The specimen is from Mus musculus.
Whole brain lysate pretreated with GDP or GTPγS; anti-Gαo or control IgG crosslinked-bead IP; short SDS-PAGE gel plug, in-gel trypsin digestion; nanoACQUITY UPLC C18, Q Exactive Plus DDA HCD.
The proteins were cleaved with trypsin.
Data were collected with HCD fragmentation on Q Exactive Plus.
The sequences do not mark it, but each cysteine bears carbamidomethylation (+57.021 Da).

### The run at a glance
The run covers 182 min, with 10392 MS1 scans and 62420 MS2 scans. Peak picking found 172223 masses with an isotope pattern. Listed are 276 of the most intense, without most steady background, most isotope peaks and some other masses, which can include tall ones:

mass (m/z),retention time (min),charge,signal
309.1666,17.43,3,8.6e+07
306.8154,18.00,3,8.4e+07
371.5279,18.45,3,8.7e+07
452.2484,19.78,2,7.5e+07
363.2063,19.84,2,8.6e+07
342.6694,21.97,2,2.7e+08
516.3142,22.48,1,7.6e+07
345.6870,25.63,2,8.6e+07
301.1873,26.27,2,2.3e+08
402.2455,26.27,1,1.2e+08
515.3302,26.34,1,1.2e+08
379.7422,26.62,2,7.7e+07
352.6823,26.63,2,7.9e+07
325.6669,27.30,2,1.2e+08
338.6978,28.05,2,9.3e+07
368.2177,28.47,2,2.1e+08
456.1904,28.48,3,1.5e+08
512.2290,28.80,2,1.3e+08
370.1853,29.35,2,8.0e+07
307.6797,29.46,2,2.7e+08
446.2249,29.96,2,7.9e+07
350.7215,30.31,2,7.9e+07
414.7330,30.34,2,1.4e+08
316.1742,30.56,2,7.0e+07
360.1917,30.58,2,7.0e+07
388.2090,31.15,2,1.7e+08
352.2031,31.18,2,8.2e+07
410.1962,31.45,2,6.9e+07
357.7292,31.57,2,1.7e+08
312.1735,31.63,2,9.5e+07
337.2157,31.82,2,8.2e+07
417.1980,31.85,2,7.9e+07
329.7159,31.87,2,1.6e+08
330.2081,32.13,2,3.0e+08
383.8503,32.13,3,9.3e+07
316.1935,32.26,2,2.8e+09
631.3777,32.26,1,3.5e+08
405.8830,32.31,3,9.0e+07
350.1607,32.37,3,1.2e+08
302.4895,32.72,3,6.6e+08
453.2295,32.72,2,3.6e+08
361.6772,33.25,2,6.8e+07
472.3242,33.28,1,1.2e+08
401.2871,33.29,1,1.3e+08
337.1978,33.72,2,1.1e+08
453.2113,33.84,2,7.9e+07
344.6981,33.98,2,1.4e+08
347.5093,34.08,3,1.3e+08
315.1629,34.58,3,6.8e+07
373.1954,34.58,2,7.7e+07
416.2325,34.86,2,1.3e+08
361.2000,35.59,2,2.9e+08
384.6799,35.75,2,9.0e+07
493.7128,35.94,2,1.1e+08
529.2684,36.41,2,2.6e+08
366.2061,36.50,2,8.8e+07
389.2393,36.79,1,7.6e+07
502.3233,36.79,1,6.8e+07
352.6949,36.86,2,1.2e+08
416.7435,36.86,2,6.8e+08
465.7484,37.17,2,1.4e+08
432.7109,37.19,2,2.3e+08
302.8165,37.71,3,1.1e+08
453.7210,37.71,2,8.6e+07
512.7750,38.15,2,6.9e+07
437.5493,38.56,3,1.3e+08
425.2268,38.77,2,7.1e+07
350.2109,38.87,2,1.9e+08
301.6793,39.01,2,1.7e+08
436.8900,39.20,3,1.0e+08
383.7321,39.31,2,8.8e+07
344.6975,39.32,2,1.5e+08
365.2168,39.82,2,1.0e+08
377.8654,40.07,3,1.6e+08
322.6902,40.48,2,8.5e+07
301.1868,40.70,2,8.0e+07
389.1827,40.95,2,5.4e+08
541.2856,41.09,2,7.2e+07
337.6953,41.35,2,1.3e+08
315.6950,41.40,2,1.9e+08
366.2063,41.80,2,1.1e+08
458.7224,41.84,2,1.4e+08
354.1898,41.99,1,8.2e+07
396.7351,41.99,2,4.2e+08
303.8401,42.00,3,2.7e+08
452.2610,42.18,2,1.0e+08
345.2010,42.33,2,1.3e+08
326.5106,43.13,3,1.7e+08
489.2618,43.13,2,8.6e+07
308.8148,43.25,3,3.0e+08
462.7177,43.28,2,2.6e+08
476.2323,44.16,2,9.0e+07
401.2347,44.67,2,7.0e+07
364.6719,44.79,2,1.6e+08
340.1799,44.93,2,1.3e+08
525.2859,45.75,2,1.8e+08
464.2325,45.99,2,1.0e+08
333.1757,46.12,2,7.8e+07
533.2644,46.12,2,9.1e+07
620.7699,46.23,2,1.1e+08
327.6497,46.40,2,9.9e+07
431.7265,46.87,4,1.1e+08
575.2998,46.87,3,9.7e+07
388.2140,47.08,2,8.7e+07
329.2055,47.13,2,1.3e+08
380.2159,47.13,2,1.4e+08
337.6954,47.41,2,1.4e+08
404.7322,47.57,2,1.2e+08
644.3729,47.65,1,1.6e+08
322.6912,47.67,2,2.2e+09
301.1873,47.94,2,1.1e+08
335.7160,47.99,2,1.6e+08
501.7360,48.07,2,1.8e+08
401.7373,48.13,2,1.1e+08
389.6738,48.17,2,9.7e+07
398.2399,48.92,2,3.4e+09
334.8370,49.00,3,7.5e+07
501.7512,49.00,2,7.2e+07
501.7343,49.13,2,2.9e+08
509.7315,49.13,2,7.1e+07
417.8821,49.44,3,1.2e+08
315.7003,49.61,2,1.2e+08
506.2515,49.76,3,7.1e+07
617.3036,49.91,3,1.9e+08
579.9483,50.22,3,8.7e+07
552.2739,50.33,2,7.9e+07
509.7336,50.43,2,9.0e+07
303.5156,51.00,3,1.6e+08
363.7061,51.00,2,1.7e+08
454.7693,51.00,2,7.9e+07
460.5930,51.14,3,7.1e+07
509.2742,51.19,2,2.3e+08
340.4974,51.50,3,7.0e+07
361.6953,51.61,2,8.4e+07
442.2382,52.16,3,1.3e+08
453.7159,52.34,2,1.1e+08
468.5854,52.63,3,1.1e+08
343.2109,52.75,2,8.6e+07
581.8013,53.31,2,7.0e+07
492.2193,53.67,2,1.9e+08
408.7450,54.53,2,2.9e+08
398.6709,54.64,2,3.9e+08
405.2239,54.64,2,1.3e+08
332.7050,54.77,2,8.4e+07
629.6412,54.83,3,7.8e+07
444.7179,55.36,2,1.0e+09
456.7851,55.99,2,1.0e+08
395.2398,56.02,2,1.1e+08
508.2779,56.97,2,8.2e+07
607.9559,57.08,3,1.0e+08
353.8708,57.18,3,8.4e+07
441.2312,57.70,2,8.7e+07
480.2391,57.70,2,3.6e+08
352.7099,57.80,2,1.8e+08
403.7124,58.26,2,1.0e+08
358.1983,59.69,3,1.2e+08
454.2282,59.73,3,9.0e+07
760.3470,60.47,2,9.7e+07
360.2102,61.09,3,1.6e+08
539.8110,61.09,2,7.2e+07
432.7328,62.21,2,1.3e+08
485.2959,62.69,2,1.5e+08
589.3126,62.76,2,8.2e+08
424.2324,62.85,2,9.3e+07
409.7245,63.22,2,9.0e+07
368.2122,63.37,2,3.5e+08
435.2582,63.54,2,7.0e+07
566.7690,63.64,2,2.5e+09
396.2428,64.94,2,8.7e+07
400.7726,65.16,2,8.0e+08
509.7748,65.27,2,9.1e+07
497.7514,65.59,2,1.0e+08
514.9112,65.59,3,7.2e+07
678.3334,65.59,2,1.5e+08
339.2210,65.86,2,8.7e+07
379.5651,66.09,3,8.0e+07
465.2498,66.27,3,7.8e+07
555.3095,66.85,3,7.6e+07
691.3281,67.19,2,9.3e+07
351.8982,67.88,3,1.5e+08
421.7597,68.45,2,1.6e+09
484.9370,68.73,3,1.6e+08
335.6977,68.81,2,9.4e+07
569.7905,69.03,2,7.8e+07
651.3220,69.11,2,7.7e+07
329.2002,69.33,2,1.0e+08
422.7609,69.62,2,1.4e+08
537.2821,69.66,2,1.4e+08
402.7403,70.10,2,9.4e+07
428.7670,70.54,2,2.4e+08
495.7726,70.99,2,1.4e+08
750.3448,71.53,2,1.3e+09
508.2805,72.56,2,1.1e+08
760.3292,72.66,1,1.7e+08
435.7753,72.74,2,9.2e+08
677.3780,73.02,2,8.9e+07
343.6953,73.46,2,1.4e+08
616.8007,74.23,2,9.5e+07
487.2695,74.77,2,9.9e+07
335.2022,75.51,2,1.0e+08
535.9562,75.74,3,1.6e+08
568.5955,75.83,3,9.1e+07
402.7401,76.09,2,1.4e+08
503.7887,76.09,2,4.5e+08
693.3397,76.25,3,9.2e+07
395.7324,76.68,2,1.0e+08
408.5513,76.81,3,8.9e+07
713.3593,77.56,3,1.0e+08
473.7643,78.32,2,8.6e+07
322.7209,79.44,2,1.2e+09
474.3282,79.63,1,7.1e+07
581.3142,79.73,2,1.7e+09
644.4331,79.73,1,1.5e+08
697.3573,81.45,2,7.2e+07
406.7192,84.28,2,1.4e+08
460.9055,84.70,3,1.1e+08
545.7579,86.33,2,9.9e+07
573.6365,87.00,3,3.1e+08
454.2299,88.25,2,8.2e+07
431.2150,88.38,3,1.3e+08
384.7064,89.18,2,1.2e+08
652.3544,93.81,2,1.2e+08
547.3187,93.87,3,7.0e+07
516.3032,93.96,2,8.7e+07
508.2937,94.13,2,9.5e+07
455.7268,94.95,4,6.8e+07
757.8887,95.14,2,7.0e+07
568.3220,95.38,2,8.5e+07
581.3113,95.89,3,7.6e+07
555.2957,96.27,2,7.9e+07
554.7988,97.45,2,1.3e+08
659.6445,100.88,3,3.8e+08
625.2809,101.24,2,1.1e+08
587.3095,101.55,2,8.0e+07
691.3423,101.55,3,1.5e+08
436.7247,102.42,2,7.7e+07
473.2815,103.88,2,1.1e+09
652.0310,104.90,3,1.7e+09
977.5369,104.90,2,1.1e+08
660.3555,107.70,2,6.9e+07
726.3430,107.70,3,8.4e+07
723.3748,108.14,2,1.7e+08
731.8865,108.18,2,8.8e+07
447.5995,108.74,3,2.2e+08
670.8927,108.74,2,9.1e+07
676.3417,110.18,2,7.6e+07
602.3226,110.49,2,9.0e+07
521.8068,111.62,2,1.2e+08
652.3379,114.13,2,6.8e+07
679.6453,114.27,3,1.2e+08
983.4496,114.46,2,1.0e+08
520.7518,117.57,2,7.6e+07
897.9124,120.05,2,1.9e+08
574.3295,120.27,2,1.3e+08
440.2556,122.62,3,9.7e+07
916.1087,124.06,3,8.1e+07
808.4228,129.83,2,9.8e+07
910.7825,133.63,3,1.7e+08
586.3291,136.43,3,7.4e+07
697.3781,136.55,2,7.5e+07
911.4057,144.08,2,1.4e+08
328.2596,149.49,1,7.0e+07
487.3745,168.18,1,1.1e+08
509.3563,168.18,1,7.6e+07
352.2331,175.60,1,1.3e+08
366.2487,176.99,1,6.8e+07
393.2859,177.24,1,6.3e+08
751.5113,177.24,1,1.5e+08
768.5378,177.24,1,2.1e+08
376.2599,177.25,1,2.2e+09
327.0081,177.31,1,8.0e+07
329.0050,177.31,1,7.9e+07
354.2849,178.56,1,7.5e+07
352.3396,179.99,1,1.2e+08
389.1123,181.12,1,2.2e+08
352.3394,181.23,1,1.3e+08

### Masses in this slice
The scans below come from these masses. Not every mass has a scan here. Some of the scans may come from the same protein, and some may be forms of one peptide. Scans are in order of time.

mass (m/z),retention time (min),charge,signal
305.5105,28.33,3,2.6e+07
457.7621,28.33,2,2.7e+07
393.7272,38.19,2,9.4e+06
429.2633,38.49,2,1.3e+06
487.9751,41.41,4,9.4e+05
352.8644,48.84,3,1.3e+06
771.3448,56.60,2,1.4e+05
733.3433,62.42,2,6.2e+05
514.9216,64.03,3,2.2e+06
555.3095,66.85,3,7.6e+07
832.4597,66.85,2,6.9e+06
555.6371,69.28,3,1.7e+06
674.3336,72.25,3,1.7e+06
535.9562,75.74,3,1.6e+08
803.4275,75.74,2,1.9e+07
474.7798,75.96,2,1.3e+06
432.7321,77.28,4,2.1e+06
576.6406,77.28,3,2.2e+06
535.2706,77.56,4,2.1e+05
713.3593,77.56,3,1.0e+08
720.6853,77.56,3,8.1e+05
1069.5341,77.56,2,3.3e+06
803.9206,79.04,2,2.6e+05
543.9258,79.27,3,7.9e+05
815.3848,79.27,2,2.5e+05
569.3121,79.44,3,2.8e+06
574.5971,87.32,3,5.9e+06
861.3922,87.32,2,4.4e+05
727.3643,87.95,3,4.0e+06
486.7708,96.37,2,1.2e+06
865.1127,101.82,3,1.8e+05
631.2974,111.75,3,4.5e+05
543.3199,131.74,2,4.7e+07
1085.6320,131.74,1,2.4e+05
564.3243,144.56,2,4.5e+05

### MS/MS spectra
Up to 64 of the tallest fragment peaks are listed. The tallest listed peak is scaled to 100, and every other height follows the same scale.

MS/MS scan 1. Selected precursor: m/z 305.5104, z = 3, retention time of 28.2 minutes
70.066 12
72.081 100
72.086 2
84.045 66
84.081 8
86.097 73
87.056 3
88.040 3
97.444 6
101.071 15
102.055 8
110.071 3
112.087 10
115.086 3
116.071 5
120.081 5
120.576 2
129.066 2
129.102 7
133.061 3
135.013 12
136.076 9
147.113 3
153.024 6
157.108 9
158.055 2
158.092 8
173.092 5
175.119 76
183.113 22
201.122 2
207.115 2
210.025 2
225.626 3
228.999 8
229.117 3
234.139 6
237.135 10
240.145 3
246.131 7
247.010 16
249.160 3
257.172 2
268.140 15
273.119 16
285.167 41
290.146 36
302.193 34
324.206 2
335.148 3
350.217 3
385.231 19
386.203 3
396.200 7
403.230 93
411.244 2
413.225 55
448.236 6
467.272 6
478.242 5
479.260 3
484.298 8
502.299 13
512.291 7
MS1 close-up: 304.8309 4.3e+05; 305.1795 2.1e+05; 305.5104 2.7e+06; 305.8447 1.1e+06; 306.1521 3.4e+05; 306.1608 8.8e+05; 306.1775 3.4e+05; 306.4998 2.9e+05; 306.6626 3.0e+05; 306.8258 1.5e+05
Proposed sequence: RQQVLDR [0.99]
Source protein: Spectrin alpha chain, non-erythrocytic 1 (Sptan1, P16546)
Peak labels:
  72.081 immonium V
  403.230 y3
  175.119 y1
  86.097 immonium L/I
  84.045 immonium Q-NH3
  413.225 b3
  285.167 b2
  290.146 y2
  385.231 a3
  273.119 y2-NH3
  101.071 immonium Q
  268.140 b2-NH3
  502.299 y4
  112.087 immonium R-NH3
  157.108 y1-H2O
  158.092 y1-NH3
  484.298 a4
  396.200 b3-NH3
  512.291 b4
  88.040 immonium D
  386.203 y3-NH3
  229.117 int. LD
  207.115 b3 2+
  257.172 a2
  201.122 int. LD-CO

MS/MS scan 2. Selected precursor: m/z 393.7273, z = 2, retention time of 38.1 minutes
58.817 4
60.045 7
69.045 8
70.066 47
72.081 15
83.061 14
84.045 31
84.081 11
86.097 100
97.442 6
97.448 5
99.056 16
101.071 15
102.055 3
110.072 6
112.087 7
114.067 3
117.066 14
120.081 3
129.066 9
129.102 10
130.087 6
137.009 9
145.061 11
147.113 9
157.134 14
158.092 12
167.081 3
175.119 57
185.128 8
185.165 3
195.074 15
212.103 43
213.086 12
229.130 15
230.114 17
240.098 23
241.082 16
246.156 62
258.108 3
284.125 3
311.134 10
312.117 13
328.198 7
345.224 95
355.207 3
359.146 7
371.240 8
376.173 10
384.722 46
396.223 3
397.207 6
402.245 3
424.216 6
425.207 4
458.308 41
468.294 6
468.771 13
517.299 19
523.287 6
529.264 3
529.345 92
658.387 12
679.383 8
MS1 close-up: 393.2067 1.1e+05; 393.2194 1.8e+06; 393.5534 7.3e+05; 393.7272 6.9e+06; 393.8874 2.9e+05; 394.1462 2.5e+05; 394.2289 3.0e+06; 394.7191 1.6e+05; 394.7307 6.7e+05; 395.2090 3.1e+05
Proposed sequence: QEALVAR [0.99]
Source protein: Spectrin alpha chain, non-erythrocytic 1 (Sptan1, P16546)
Peak labels:
  86.097 immonium L/I
  345.224 y3
  529.345 y5
  246.156 y2
  175.119 y1
  384.722 precursor-H2O 2+
  458.308 y4
  84.045 immonium E-H2O
  240.098 b2-H2O
  230.114 a2
  241.082 b2-NH3
  229.130 y2-NH3
  72.081 immonium V
  101.071 a1
  157.134 int. AL-CO
  312.117 b3-NH3
  658.387 y6
  158.092 y1-NH3
  311.134 b3-H2O
  185.128 int. AL
  112.087 immonium R-NH3
  328.198 y3-NH3
  523.287 b5-H2O
  424.216 b4-H2O
  425.207 b4-NH3
  258.108 b2
  102.055 immonium E

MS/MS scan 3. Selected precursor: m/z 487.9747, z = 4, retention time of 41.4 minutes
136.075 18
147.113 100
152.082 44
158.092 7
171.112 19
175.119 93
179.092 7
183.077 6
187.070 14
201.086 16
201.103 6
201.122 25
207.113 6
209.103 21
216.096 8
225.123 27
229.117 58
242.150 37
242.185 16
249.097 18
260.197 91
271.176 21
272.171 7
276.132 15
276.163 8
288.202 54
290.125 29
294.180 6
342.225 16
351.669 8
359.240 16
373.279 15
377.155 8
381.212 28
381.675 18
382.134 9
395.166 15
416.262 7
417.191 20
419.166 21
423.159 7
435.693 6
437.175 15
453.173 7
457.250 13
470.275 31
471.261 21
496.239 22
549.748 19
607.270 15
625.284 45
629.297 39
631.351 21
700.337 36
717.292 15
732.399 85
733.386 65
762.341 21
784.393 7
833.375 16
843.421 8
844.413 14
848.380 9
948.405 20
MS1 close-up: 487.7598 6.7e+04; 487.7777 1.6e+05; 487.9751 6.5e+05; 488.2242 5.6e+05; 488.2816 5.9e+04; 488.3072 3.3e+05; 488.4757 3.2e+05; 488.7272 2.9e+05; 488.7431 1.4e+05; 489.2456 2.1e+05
Proposed sequence: (+42.01)-HQEHKGEIDAHEDSFK [0.75]
Source protein: Spectrin alpha chain, non-erythrocytic 1 (Sptan1, P16546), if the peptide is right
Peak labels:
  147.113 y1
  625.284 y5
  152.082 a1
  290.125 b2-H2O
  381.212 y3
  496.239 y4
  419.166 b3-H2O
  762.341 y6
  948.405 y8
  417.191 y7 2+
  549.748 b9-H2O 2+
  381.675 y6 2+
  833.375 y7
  607.270 y5-H2O
  437.175 b3
  395.166 int. QEH
  382.134 int. HED
  377.155 int. QEH-H2O
  351.669 b5 2+
  453.173 int. DAHE
  294.180 y2
  435.693 b7-H2O 2+

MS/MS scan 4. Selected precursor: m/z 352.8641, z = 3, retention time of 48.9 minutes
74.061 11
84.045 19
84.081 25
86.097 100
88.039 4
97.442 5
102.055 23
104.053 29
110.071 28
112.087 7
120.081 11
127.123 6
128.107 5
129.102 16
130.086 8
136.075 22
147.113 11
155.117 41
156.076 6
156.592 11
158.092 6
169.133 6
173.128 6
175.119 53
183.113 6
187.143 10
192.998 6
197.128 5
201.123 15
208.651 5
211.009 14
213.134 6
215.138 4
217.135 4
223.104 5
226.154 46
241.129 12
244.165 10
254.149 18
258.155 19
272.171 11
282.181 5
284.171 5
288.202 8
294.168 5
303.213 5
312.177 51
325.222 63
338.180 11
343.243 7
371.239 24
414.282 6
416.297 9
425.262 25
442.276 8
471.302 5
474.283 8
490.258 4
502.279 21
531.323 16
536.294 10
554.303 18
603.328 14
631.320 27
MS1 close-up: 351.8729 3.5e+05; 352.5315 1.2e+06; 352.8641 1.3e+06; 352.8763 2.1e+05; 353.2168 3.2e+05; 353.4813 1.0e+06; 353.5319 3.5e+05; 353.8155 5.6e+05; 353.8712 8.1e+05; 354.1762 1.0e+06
Proposed sequence: TRLMELHR as its M+1 isotope [0.99]
Source protein: Spectrin alpha chain, non-erythrocytic 1 (Sptan1, P16546)
Peak labels:
  86.097 immonium L/I
  175.119 y1
  312.177 y2
  104.053 immonium M
  110.071 immonium H
  631.320 b5
  425.262 y3
  371.239 b3
  102.055 immonium E
  502.279 b4
  84.045 immonium E-H2O
  258.155 b2
  554.303 y4
  603.328 a5
  241.129 b2-NH3
  156.592 y2 2+
  74.061 a1
  536.294 y4-H2O
  474.283 a4
  343.243 a3
  112.087 immonium R-NH3
  213.134 y3 2+
  158.092 y1-NH3
  294.168 y2-H2O

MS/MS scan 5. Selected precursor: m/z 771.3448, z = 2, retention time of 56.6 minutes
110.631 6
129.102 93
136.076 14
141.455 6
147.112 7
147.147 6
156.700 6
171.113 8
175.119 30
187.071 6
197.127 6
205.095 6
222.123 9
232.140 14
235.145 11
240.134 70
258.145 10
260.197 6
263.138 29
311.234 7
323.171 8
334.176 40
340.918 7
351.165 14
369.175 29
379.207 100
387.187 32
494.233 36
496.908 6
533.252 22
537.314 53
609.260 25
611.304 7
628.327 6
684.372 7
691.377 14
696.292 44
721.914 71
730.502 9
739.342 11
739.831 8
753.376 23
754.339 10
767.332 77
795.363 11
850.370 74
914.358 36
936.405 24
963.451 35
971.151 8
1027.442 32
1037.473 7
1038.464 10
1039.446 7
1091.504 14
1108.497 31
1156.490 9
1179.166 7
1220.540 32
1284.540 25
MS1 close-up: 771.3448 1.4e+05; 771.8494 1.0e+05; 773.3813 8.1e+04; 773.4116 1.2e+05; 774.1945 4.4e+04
Proposed sequence: EKEQLM(+15.99)ASDDFGR [0.90]
Source protein: Spectrin alpha chain, non-erythrocytic 1 (Sptan1, P16546)
Peak labels:
  379.207 y3
  767.332 y7
  850.370 y8-CH4SO
  240.134 b2-H2O
  696.292 y6
  914.358 y8
  494.233 y4
  963.451 y9-CH4SO
  1027.442 y9
  387.187 b3
  175.119 y1
  369.175 b3-H2O
  609.260 y5
  1284.540 y11
  1091.504 y10-CH4SO
  232.140 y2
  739.342 precursor-CH4SO 2+
  258.145 b2
  611.304 b5-NH3
  628.327 b5
  205.095 int. FG

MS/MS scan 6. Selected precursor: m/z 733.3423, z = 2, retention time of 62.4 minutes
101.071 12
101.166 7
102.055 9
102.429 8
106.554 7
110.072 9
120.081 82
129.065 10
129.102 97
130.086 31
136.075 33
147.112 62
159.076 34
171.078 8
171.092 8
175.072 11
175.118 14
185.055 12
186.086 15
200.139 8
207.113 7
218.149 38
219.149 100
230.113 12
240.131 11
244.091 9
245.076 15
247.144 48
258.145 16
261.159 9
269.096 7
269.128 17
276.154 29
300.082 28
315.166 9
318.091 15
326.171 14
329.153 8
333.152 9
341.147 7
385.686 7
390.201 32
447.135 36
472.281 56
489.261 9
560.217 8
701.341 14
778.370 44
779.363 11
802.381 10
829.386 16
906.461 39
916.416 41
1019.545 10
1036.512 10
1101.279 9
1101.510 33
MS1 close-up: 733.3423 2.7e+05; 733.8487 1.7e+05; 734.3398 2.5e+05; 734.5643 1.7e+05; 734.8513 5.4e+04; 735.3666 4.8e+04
Proposed sequence: DSDELKSW(+15.99)VNEK [0.75]
Source protein: Spectrin alpha chain, non-erythrocytic 1 (Sptan1, P16546), if the peptide is right
Peak labels:
  129.102 y1-H2O
  147.112 y1
  778.370 y6
  906.461 y7
  447.135 b4
  390.201 y3
  130.086 y1-NH3
  276.154 y2
  300.082 b3-H2O
  258.145 y2-H2O
  318.091 b3
  185.055 b2-H2O
  175.072 a2
  1019.545 y8
  489.261 y4
  102.055 immonium E
  560.217 b5

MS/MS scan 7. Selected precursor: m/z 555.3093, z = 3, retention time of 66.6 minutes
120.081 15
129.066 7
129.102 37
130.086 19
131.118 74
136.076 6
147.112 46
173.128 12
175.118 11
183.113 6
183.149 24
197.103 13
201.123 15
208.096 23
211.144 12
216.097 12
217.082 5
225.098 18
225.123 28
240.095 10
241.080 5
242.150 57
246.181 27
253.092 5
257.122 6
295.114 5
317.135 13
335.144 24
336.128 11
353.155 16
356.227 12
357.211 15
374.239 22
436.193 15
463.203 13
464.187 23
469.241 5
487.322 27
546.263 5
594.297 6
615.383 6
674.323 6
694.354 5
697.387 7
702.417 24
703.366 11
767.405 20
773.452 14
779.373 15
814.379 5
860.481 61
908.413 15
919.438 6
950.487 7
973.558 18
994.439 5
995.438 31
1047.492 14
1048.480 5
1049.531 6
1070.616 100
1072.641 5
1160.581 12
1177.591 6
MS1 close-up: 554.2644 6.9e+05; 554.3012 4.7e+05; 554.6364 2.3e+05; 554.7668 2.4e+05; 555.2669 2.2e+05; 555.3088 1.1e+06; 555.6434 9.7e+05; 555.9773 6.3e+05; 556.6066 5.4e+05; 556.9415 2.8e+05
Proposed sequence: LQQSHPLSASQIQVK [0.99]
Source protein: Spectrin alpha chain, non-erythrocytic 1 (Sptan1, P16546)
Peak labels:
  1070.616 y10
  860.481 y8
  242.150 b2
  147.112 y1
  129.102 y1-H2O
  225.123 b2-NH3
  487.322 y4
  246.181 y2
  183.149 int. PL-CO
  335.144 int. QSH-H2O
  702.417 y6
  374.239 y3
  767.405 y14-NH3 2+
  130.086 y1-NH3
  225.098 int. SH
  973.558 y9
  353.155 int. QSH
  357.211 y3-NH3
  201.123 int. LS
  773.452 y7
  197.103 int. SH-CO
  211.144 int. PL
  356.227 y3-H2O
  216.097 int. QS
  173.128 int. LS-CO
  1177.591 b11
  615.383 y5
  183.113 int. LS-H2O
  674.323 b6-NH3
  257.122 int. QQ
  594.297 b5
  1049.531 b10

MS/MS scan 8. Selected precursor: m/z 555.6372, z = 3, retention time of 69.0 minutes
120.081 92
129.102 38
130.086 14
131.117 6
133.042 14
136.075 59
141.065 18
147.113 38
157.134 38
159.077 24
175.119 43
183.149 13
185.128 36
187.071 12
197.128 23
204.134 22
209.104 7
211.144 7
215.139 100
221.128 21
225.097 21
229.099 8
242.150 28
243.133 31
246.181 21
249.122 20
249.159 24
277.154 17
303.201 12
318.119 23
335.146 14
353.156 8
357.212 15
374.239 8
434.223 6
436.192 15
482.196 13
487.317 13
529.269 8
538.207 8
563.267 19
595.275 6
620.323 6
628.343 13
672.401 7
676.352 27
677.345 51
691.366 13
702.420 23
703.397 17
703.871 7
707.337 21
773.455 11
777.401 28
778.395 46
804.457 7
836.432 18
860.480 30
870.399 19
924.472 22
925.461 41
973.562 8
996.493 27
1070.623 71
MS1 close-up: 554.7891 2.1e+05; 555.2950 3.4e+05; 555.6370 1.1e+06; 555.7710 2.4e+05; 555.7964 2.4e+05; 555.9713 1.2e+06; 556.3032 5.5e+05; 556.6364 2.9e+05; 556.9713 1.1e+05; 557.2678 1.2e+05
Against scan 7, the neutral mass is about 0.98 Da heavier. Recurring here: that scan's y2, y3, y4, y6, y7, y8, y9 and y10. Moved by the same mass: scan 7's b2 to 243.133, b5 to 595.275.
Proposed sequence: LQ(+0.98)QSHPLSASQIQVK [0.75] / LQQ(+0.98)SHPLSASQIQVK [0.20]
The peaks do not settle the modification site.
Source protein: Spectrin alpha chain, non-erythrocytic 1 (Sptan1, P16546)
Peak labels for the leading candidate:
  215.139 a2
  1070.623 y10
  129.102 y1-H2O
  147.113 y1
  243.133 b2
  860.480 y8
  702.420 y6
  246.181 y2
  357.212 y3-NH3
  335.146 int. QSH-H2O
  130.086 y1-NH3
  482.196 int. Q(+0.98)QSH
  487.317 y4
  773.455 y7
  973.562 y9
  353.156 int. QSH
  374.239 y3
  595.275 b5

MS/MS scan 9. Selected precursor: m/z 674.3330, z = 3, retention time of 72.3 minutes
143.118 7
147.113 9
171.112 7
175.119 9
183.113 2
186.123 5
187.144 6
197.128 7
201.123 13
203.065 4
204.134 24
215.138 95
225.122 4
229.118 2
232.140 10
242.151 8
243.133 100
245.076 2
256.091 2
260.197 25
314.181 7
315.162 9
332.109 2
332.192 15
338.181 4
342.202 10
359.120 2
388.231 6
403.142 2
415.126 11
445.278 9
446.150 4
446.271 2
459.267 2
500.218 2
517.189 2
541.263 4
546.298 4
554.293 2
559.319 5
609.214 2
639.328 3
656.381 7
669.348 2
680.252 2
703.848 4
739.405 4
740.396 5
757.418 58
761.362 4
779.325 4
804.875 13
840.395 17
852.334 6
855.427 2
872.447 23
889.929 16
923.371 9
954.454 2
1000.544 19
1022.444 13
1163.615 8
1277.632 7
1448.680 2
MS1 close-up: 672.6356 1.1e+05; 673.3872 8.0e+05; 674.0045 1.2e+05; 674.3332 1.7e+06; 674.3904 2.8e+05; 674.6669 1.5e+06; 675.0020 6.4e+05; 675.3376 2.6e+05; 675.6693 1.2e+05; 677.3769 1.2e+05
Proposed sequence: LQ(+0.98)VASDENYKDPTNLQGK [0.99]
Source protein: Spectrin alpha chain, non-erythrocytic 1 (Sptan1, P16546)
Peak labels:
  243.133 b2
  215.138 a2
  757.418 y7
  204.134 y2
  872.447 y8
  1000.544 y9
  840.395 y15 2+
  889.929 y16 2+
  332.192 y3
  804.875 y14 2+
  201.123 int. Q(+0.98)V-CO
  342.202 b3
  315.162 y3-NH3
  445.278 y4
  147.113 y1
  242.151 int. LQ
  314.181 y3-H2O
  171.112 int. VA
  143.118 int. VA-CO
  740.396 y7-NH3
  186.123 y2-H2O
  559.319 y5
  446.150 int. SDEN
  703.848 y12 2+
  225.122 b2-H2O
  203.065 int. SD
  739.405 y7-H2O
  761.362 y13 2+
  639.328 y11 2+
  359.120 int. DEN
  554.293 int. PTNLQ
  954.454 y17 2+
  403.142 int. ASDE
  332.109 int. SDE
  855.427 y8-NH3
  229.118 int. Q(+0.98)V
  245.076 int. DE

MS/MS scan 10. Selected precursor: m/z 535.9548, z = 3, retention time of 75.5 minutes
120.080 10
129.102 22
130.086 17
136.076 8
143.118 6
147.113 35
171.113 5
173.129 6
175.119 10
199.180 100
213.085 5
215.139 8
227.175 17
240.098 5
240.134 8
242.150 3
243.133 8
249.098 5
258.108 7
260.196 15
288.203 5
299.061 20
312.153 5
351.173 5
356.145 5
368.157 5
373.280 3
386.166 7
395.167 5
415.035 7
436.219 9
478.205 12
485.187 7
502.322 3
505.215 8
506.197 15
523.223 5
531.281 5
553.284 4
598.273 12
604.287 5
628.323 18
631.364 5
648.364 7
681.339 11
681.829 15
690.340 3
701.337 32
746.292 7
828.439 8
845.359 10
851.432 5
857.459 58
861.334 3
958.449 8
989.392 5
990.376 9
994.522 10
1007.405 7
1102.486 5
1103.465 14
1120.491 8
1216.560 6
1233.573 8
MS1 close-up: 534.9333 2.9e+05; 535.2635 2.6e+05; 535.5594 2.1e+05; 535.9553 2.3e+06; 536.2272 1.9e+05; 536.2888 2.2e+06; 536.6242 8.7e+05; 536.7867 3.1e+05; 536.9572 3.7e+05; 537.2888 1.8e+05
Proposed sequence: LIQEQHPEEELIK [0.99]
Source protein: Spectrin alpha chain, non-erythrocytic 1 (Sptan1, P16546)
Peak labels:
  199.180 a2
  857.459 y7
  147.113 y1
  129.102 y1-H2O
  130.086 y1-NH3
  227.175 b2
  681.829 y11-NH3 2+
  260.196 y2
  598.273 int. PEEEL
  681.339 y11-H2O 2+
  994.522 y8
  1233.573 b10
  243.133 int. EL
  828.439 b7-H2O
  215.139 int. EL-CO
  386.166 int. QEQ
  485.187 int. PEEE
  258.108 int. QE
  523.223 int. QEQH
  368.157 int. QEQ-H2O
  631.364 y5
  356.145 int. PEE
  395.167 int. EQH
  240.098 int. QE-H2O
  553.284 y9-NH3 2+
  373.280 y3
  690.340 y11 2+
  502.322 y4
  242.150 int. IQ

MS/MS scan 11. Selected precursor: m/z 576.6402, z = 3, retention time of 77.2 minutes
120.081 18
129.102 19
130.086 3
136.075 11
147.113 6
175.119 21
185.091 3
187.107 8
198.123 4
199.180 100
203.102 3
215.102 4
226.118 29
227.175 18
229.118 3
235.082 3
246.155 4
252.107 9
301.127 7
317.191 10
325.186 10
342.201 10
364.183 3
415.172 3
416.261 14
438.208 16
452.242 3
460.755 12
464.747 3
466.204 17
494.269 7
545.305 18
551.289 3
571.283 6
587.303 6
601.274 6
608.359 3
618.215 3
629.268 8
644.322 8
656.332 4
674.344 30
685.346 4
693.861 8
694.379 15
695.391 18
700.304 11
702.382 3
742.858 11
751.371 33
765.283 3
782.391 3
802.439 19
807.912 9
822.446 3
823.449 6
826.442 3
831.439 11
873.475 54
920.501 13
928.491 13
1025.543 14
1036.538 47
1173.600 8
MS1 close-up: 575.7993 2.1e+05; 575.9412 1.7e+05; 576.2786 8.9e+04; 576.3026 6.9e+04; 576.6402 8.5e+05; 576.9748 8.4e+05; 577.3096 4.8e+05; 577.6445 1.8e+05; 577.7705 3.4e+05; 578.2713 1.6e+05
Proposed sequence: LIDVNHYAKEEVAAR [0.99]
Source protein: Spectrin alpha chain, non-erythrocytic 1 (Sptan1, P16546)
Peak labels:
  199.180 a2
  873.475 y8
  1036.538 y9
  751.371 y13 2+
  674.344 y6
  175.119 y1
  802.439 y7
  545.305 y5
  227.175 b2
  466.204 int. DVNH
  416.261 y4
  136.075 immonium Y
  742.858 y13-NH3 2+
  342.201 b3
  317.191 y3
  807.912 y14 2+
  252.107 int. NH
  187.107 int. DV-CO
  644.322 y11 2+
  1173.600 y10
  693.861 y12 2+
  301.127 int. HY
  587.303 y10 2+
  246.155 y2
  685.346 y12-NH3 2+
  656.332 y6-H2O
  215.102 int. DV
  415.172 int. NHY
  229.118 int. ID

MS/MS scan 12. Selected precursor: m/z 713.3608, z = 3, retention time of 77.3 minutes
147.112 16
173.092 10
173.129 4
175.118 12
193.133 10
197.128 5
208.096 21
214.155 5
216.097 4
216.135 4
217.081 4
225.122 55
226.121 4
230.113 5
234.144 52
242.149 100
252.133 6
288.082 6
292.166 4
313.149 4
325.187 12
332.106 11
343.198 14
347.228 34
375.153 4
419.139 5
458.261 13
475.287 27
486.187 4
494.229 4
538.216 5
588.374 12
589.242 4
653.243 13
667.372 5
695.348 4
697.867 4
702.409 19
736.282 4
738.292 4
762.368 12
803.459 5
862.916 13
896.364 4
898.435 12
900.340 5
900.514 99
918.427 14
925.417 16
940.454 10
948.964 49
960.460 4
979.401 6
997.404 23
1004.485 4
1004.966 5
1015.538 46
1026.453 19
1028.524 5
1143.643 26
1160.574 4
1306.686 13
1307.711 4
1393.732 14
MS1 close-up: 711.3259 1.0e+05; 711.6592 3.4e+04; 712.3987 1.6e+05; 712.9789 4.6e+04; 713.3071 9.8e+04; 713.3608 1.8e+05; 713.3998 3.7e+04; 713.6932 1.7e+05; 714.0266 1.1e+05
Proposed sequence: LQTASDESYKDPTNIQLSK [0.99]
Source protein: a variant or close relative of Spectrin alpha chain, non-erythrocytic 1 (Sptan1, P16546)
Peak labels:
  242.149 b2
  900.514 y8
  225.122 b2-NH3
  234.144 y2
  948.964 y17 2+
  1015.538 y9
  347.228 y3
  475.287 y4
  1143.643 y10
  702.409 y6
  147.112 y1
  343.198 b3
  1393.732 y12
  1306.686 y11
  458.261 y4-NH3
  862.916 y15 2+
  325.187 b3-H2O
  898.435 y16 2+
  588.374 y5
  332.106 int. SDE
  940.454 y17-NH3 2+
  173.092 int. TA
  230.113 int. QT
  214.155 a2
  419.139 int. SDES
  667.372 int. PTNIQL
  803.459 y7
  216.135 y2-H2O
  216.097 int. TN
  217.081 int. ES
  292.166 int. YK
  1004.485 y18-NH3 2+
  313.149 int. PTN

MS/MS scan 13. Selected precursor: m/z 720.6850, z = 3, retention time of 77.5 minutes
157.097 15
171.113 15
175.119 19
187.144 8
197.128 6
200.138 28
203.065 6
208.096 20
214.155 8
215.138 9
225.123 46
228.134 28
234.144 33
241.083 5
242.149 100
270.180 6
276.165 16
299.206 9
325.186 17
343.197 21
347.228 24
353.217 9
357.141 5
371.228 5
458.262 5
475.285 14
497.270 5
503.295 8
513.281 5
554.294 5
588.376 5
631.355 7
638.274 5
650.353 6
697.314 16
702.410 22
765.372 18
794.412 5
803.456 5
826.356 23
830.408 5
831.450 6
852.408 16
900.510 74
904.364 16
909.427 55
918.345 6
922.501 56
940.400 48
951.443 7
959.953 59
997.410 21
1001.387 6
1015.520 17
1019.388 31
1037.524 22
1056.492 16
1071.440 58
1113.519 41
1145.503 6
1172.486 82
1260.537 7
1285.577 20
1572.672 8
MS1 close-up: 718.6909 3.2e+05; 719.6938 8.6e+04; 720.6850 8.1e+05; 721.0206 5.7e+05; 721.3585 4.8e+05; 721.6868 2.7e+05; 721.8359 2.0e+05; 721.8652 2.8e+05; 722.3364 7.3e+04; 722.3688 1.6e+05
Compared with scan 12, the neutral mass is about 21.97 Da heavier. The peaks in common include that scan's b3, y2, y3, y4, y5, y6, y7 and y8. Moved by the same mass, divided by the ion's charge: that scan's y9 to 1037.524, y16 2+ to 909.427, y17 2+ to 959.953.
Proposed sequence: LQTASDESYKDPTNIQLSK with a sodium ion in place of a proton (+21.982 Da); the site is not settled [0.90]
Source protein: a variant or close relative of Spectrin alpha chain, non-erythrocytic 1 (Sptan1, P16546)
Peak labels:
  242.149 b2
  900.510 y8
  959.953 y17 2+
  909.427 y16 2+
  225.123 b2-NH3
  234.144 y2
  228.134 int. NI
  200.138 int. NI-CO
  347.228 y3
  702.410 y6
  1037.524 y9
  343.197 b3
  325.186 b3-H2O
  475.285 y4
  1572.672 b14
  214.155 a2
  1260.537 b11
  951.443 y17-NH3 2+
  203.065 int. SD
  554.294 int. PTNIQ
  803.456 y7
  458.262 y4-NH3
  830.408 y14 2+
  588.376 y5

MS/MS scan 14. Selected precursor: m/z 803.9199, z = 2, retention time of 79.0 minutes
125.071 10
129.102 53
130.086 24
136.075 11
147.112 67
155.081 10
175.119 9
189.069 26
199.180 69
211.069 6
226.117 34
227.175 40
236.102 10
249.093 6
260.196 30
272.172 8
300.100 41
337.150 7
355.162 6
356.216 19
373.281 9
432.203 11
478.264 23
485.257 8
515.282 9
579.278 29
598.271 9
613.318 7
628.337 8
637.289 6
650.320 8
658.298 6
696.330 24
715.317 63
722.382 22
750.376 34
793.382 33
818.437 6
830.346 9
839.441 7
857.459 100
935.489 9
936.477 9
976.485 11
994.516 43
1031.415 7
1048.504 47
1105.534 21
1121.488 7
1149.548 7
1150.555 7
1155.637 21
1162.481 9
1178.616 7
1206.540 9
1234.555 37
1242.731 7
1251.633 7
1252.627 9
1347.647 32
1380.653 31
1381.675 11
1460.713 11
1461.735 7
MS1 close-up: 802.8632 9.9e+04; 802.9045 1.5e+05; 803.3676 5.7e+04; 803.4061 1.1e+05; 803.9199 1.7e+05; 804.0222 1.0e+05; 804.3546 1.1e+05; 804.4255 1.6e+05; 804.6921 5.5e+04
Compared with scan 10, the neutral mass is about 0.98 Da heavier. Shared peaks include scan 10's b2, y1, y2, y3, y7 and y8. Moved by the same mass: that scan's b10 to 1234.555.
Proposed sequence: LIQ(+0.98)EQHPEEELIK [0.99]
Source protein: Spectrin alpha chain, non-erythrocytic 1 (Sptan1, P16546)
Peak labels:
  857.459 y7
  199.180 a2
  147.112 y1
  129.102 y1-H2O
  994.516 y8
  227.175 b2
  1234.555 b10
  750.376 b6
  1347.647 b11
  1380.653 y11
  260.196 y2
  130.086 y1-NH3
  722.382 a6
  1105.534 b9
  356.216 b3
  976.485 b8
  1460.713 b12
  598.271 int. PEEEL
  1252.627 y10 13C
  373.281 y3
  485.257 b4
  1251.633 y10
  613.318 b5
  839.441 y7-H2O

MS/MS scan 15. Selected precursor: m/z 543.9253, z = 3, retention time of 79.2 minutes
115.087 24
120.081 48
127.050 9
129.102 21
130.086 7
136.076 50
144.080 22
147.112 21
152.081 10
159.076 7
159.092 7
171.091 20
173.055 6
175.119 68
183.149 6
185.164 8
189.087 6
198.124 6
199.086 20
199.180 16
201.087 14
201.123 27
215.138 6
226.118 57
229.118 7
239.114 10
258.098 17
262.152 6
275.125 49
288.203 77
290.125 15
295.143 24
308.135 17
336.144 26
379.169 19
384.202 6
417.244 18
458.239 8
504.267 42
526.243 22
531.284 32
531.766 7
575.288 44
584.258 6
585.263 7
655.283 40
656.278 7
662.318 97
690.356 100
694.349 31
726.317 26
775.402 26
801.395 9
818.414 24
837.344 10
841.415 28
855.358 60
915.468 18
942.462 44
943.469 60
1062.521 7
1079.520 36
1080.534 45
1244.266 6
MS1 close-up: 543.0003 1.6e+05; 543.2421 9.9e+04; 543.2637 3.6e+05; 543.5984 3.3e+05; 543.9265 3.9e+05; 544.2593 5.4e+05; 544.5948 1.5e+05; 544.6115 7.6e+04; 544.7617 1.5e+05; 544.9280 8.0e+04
Proposed sequence: (+42.01)-HQAFEAELSANQSR [0.85]
Source protein: Spectrin alpha chain, non-erythrocytic 1 (Sptan1, P16546)
Peak labels:
  662.318 y6
  175.119 y1
  855.358 b7
  120.081 immonium F
  575.288 y5
  655.283 b5
  775.402 y7
  726.317 b6
  526.243 b4
  379.169 b3
  308.135 b2
  290.125 b2-H2O
  837.344 b7-H2O
  152.081 a1
  262.152 y2

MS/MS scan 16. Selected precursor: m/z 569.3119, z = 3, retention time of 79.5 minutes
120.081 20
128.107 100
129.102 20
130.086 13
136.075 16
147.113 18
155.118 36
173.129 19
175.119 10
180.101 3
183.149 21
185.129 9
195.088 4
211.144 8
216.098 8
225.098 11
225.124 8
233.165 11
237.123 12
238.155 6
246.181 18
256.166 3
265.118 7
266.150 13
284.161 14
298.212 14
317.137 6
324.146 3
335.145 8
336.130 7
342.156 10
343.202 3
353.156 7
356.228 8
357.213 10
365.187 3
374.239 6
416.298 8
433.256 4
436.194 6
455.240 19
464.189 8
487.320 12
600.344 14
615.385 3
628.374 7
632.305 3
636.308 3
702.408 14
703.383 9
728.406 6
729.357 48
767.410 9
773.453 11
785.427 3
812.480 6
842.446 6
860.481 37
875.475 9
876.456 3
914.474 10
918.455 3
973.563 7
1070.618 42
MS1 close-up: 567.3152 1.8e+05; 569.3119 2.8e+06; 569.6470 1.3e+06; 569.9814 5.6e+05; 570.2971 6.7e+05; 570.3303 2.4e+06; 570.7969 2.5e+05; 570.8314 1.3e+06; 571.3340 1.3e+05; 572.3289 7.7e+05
Against scan 7, this peptide measures about 42.01 Da heavier. The peaks in common include that scan's y3, y4, y5, y6, y7, y8, y9 and y10. Moved by the same mass: that scan's b2 to 284.161, b5 to 636.308.
Proposed sequence: (+42.01)-LQQSHPLSASQIQVK [0.90]
Source protein: Spectrin alpha chain, non-erythrocytic 1 (Sptan1, P16546)
Peak labels:
  128.107 a1
  1070.618 y10
  860.481 y8
  183.149 int. PL-CO
  129.102 y1-H2O
  147.113 y1
  246.181 y2
  702.408 y6
  284.161 b2
  266.150 b2-H2O
  130.086 y1-NH3
  487.320 y4
  773.453 y7
  225.098 int. SH
  357.213 y3-NH3
  703.383 y13-NH3 2+
  767.410 y14-NH3 2+
  335.145 int. QSH-H2O
  216.098 int. QS
  211.144 int. PL
  356.228 y3-H2O
  353.156 int. QSH
  973.563 y9
  374.239 y3
  256.166 a2
  343.202 y6-NH3 2+
  636.308 b5
  615.385 y5

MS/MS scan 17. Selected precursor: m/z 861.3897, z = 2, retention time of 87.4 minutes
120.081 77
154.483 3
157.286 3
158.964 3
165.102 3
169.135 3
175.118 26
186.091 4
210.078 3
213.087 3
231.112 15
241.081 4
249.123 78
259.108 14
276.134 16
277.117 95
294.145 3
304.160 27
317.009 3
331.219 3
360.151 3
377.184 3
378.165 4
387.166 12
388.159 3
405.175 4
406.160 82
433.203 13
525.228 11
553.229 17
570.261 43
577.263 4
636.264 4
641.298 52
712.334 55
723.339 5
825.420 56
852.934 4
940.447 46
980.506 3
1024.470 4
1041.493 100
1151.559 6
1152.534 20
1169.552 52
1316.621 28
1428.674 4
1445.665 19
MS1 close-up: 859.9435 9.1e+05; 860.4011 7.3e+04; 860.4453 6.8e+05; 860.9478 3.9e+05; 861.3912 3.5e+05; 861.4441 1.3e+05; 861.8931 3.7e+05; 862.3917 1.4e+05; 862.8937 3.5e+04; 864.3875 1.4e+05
Proposed sequence: FEEFQTDLAAHEER [0.99]
Source protein: Spectrin alpha chain, non-erythrocytic 1 (Sptan1, P16546)
Peak labels:
  1041.493 y9
  277.117 b2
  406.160 b3
  249.123 a2
  120.081 immonium F
  825.420 y7
  712.334 y6
  1169.552 y10
  641.298 y5
  940.447 y8
  570.261 y4
  1316.621 y11
  304.160 y2
  175.118 y1
  1445.665 y12
  553.229 b4
  276.134 int. FQ
  259.108 b2-H2O
  433.203 y3
  387.166 int. EFQ-H2O
  723.339 y12 2+
  405.175 int. EFQ
  378.165 a3
  1024.470 y9-NH3
  377.184 int. FQT

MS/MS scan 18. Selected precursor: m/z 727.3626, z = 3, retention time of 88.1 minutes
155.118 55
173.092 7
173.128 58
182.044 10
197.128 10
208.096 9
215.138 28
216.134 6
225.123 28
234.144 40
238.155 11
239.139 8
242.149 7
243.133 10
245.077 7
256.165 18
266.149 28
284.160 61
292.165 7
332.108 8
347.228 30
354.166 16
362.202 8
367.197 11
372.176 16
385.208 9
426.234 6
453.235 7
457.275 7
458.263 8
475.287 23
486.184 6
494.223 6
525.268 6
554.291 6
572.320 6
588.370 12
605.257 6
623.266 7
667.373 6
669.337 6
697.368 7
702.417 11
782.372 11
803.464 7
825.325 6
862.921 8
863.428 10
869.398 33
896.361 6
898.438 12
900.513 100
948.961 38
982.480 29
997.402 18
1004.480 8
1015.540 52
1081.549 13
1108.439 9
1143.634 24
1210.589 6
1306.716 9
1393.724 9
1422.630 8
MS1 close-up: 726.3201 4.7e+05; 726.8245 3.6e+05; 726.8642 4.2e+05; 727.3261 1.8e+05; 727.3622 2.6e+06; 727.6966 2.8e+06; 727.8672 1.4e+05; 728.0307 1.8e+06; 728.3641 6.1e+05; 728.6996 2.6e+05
Against scan 12, the neutral mass is about 42.01 Da heavier. Shared peaks include that scan's y7, y8, y9, y10, y12, y15 2+, y16 2+ and y17 2+. Moved by the same mass: scan 12's b2 to 284.160, b3 to 385.208.
Proposed sequence: (+42.01)-LQTASDESYKDPTNIQLSK [0.75]
Source protein: a variant or close relative of Spectrin alpha chain, non-erythrocytic 1 (Sptan1, P16546), if the peptide is right
Peak labels:
  900.513 y8
  284.160 b2
  1015.540 y9
  234.144 y2
  948.961 y17 2+
  347.228 y3
  266.149 b2-H2O
  1143.634 y10
  475.287 y4
  256.165 a2
  588.370 y5
  898.438 y16 2+
  702.417 y6
  367.197 b3-H2O
  863.428 y15 2+ 13C
  385.208 b3
  1393.724 y12
  862.921 y15 2+
  1004.480 y18-NH3 2+
  332.108 int. SDE
  458.263 y4-NH3
  697.368 y12 2+
  242.149 int. IQ
  457.275 y4-H2O
  292.165 int. YK
  173.092 int. TA
  245.077 int. DE
  803.464 y7
  216.134 y2-H2O
  525.268 b5-H2O
  667.373 int. PTNIQL
  572.320 y10 2+
  494.223 int. SYKD
  554.291 int. PTNIQ
  426.234 int. PTNI

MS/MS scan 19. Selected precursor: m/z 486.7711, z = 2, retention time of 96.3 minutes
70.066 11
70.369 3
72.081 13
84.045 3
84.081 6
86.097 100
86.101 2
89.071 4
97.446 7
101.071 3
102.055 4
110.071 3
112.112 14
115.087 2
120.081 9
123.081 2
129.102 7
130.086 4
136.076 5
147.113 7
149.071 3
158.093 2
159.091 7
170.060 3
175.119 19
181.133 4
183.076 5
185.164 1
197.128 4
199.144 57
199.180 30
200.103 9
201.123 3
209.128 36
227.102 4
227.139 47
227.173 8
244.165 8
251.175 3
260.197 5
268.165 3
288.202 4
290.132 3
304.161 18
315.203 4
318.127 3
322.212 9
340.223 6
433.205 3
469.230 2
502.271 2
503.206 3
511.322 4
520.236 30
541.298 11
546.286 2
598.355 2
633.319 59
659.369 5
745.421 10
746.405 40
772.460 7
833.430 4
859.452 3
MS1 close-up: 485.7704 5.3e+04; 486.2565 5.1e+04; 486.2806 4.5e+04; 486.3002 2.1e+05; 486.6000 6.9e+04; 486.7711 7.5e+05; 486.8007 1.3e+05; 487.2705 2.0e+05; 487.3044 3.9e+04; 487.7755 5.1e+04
Proposed sequence: (+26.02)-LSILSEER [0.85]
Source protein: Spectrin alpha chain, non-erythrocytic 1 (Sptan1, P16546)
Peak labels:
  86.097 immonium L/I
  633.319 y5
  199.144 a2
  227.139 b2
  746.405 y6
  209.128 b2-H2O
  199.180 int. IL-CO
  520.236 y4
  175.119 y1
  304.161 y2
  112.112 a1
  322.212 b3-H2O
  227.173 int. IL
  340.223 b3
  102.055 immonium E
  833.430 y7
  84.045 immonium E-H2O
  201.123 int. SI
  433.205 y3
  503.206 y4-NH3
  158.093 y1-NH3

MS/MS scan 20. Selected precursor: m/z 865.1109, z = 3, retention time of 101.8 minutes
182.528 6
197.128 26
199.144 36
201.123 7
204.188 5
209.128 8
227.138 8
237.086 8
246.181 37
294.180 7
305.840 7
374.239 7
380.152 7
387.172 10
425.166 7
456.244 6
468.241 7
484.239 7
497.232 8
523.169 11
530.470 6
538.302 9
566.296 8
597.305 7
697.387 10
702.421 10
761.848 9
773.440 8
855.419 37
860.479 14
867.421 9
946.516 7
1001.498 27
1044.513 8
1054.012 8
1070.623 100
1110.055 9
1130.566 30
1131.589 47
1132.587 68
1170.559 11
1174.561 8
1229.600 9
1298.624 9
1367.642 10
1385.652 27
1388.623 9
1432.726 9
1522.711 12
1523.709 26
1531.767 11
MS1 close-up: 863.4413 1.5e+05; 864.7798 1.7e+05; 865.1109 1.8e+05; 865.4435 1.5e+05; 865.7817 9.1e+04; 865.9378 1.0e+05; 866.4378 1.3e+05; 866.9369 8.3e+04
Proposed sequence: (+43.01)-ALCAEADRLQQSHPLSASQIQVK [0.25]
Source protein: Spectrin alpha chain, non-erythrocytic 1 (Sptan1, P16546), if the peptide is right
Peak labels:
  1070.623 y10
  246.181 y2
  1523.709 b13
  860.479 y8
  702.421 y6
  867.421 b15 2+
  1174.561 b21 2+
  1054.012 b19 2+
  773.440 y7
  374.239 y3
  456.244 int. PLSAS

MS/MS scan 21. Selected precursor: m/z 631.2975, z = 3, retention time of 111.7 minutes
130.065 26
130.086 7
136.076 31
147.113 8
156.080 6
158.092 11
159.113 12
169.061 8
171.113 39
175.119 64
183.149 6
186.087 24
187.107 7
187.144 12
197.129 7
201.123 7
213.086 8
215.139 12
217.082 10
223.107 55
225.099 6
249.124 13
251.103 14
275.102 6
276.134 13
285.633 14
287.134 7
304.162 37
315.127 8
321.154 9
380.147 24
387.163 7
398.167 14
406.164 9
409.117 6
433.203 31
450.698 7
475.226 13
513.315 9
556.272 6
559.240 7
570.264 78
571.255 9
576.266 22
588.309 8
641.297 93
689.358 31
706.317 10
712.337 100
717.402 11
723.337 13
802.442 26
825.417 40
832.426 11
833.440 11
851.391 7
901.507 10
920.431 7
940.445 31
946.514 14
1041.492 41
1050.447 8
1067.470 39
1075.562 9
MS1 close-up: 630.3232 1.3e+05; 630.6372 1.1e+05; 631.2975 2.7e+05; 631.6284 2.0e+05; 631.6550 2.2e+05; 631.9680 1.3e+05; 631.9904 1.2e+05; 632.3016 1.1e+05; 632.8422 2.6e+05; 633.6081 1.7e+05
Against scan 17, the neutral mass is about 170.11 Da heavier. Shared peaks include scan 17's y2, y3, y4, y5, y6, y7, y8 and y9. Shifted by that mass: scan 17's b3 to 576.266 (b4 here), b4 to 723.337 (b5 here).
Proposed sequence: (+42.01)-KFEEFQTDLAAHEER [0.90]
Source protein: Spectrin alpha chain, non-erythrocytic 1 (Sptan1, P16546)
Peak labels:
  712.337 y6
  641.297 y5
  570.264 y4
  175.119 y1
  1041.492 y9
  825.417 y7
  1067.470 b8
  171.113 b1
  304.162 y2
  433.203 y3
  940.445 y8
  576.266 b4
  285.633 y4 2+
  723.337 b5
  276.134 int. FQ
  158.092 y1-NH3
  217.082 int. TD
  706.317 b5-NH3
  406.164 int. FEE
  321.154 y5 2+
  1050.447 b8-NH3
  559.240 b4-NH3
  287.134 y2-NH3
  851.391 b6

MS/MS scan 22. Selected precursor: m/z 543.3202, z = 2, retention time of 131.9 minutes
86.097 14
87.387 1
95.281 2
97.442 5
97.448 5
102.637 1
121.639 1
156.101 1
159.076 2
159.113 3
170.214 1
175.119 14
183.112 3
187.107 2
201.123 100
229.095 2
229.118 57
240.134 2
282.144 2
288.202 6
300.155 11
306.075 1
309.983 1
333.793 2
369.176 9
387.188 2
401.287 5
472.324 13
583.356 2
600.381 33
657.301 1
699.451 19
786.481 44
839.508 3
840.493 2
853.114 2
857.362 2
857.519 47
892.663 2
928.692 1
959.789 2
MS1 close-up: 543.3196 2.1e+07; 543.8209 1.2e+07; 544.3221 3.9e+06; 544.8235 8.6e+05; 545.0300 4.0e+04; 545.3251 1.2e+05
Proposed sequence: DLASVQALLR [0.99]
Source protein: Spectrin alpha chain, non-erythrocytic 1 (Sptan1, P16546)
Peak labels:
  201.123 a2
  229.118 b2
  857.519 y8
  786.481 y7
  600.381 y5
  699.451 y6
  175.119 y1
  86.097 immonium L/I
  472.324 y4
  300.155 b3
  369.176 b4-H2O
  288.202 y2
  401.287 y3
  159.113 int. SV-CO
  839.508 y8-H2O
  159.076 int. AS
  387.188 b4
  583.356 y5-NH3
  187.107 int. SV
  840.493 y8-NH3
  282.144 b3-H2O

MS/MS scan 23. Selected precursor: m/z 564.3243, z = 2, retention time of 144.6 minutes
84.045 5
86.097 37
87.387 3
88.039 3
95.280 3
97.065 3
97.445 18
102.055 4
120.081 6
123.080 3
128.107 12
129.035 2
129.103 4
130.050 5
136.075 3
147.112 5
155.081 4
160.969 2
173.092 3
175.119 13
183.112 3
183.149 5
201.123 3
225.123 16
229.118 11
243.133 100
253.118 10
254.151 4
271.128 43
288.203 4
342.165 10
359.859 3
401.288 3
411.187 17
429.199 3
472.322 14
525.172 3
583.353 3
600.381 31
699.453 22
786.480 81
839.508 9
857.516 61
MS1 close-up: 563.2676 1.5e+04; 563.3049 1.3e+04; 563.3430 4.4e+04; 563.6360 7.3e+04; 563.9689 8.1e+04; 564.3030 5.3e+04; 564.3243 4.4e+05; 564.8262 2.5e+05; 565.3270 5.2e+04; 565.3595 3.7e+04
Against scan 22, the neutral mass is about 42.01 Da heavier. Recurring here: scan 22's y1, y2, y3, y4, y5, y6, y7 and y8. Shifted by that mass: that scan's b2 to 271.128, b3 to 342.165, b4 to 429.199.
Proposed sequence: (+42.01)-DLASVQALLR [0.55]
Source protein: Spectrin alpha chain, non-erythrocytic 1 (Sptan1, P16546), if the peptide is right
Peak labels:
  243.133 a2
  786.480 y7
  857.516 y8
  271.128 b2
  86.097 immonium L/I
  600.381 y5
  699.453 y6
  411.187 b4-H2O
  472.322 y4
  175.119 y1
  342.165 b3
  253.118 b2-H2O
  839.508 y8-H2O
  130.050 a1
  84.045 immonium Q-NH3
  288.203 y2
  583.353 y5-NH3
  401.288 y3
  88.039 immonium D
  429.199 b4

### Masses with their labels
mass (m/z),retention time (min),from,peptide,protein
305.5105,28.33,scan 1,RQQVLDR,Sptan1
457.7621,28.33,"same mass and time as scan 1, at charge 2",RQQVLDR,Sptan1
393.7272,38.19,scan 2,QEALVAR,Sptan1
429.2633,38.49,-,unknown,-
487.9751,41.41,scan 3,(+42.01)-HQEHKGEIDAHEDSFK (uncertain),"Sptan1, if the peptide is right"
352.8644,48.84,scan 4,TRLMELHR as its M+1 isotope,Sptan1
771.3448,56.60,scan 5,EKEQLM(+15.99)ASDDFGR,Sptan1
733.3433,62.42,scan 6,DSDELKSW(+15.99)VNEK (uncertain),"Sptan1, if the peptide is right"
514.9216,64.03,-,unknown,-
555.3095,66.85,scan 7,LQQSHPLSASQIQVK,Sptan1
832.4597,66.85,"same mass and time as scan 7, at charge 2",LQQSHPLSASQIQVK,Sptan1
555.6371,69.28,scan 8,LQ(+0.98)QSHPLSASQIQVK (site uncertain),Sptan1
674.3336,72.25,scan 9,LQ(+0.98)VASDENYKDPTNLQGK,Sptan1
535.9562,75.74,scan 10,LIQEQHPEEELIK,Sptan1
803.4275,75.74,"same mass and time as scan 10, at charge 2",LIQEQHPEEELIK,Sptan1
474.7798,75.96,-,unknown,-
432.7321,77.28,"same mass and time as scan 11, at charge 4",LIDVNHYAKEEVAAR,Sptan1
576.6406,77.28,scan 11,LIDVNHYAKEEVAAR,Sptan1
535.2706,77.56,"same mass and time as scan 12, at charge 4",LQTASDESYKDPTNIQLSK,a variant or close relative of Sptan1
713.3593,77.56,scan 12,LQTASDESYKDPTNIQLSK,a variant or close relative of Sptan1
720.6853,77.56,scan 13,"LQTASDESYKDPTNIQLSK plus a sodium ion in place of a proton (+21.982 Da), site not determined",a variant or close relative of Sptan1
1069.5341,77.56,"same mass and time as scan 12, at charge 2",LQTASDESYKDPTNIQLSK,a variant or close relative of Sptan1
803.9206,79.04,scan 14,LIQ(+0.98)EQHPEEELIK,Sptan1
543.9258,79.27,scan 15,(+42.01)-HQAFEAELSANQSR,Sptan1
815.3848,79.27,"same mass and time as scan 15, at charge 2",(+42.01)-HQAFEAELSANQSR,Sptan1
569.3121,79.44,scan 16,(+42.01)-LQQSHPLSASQIQVK,Sptan1
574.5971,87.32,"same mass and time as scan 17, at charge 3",FEEFQTDLAAHEER,Sptan1
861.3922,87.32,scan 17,FEEFQTDLAAHEER,Sptan1
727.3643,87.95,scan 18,(+42.01)-LQTASDESYKDPTNIQLSK (uncertain),"a variant or close relative of Sptan1, if the peptide is right"
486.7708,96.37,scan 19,(+26.02)-LSILSEER,Sptan1
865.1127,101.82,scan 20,(+43.01)-ALCAEADRLQQSHPLSASQIQVK (only a guess),"Sptan1, if the peptide is right"
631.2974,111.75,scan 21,(+42.01)-KFEEFQTDLAAHEER,Sptan1
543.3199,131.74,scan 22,DLASVQALLR,Sptan1
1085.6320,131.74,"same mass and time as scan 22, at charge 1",DLASVQALLR,Sptan1
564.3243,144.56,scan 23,(+42.01)-DLASVQALLR (uncertain),"Sptan1, if the peptide is right"

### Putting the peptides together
- Scans 1, 2, 4, 5, 7, 8, 9, 10, 11, 12, 13, 14, 15, 16, 17, 19, 21 and 22: 14 peptides of Spectrin alpha chain, non-erythrocytic 1 (Sptan1, P16546) or of its close relatives. Scans 3, 6, 18, 20 and 23 may belong here too.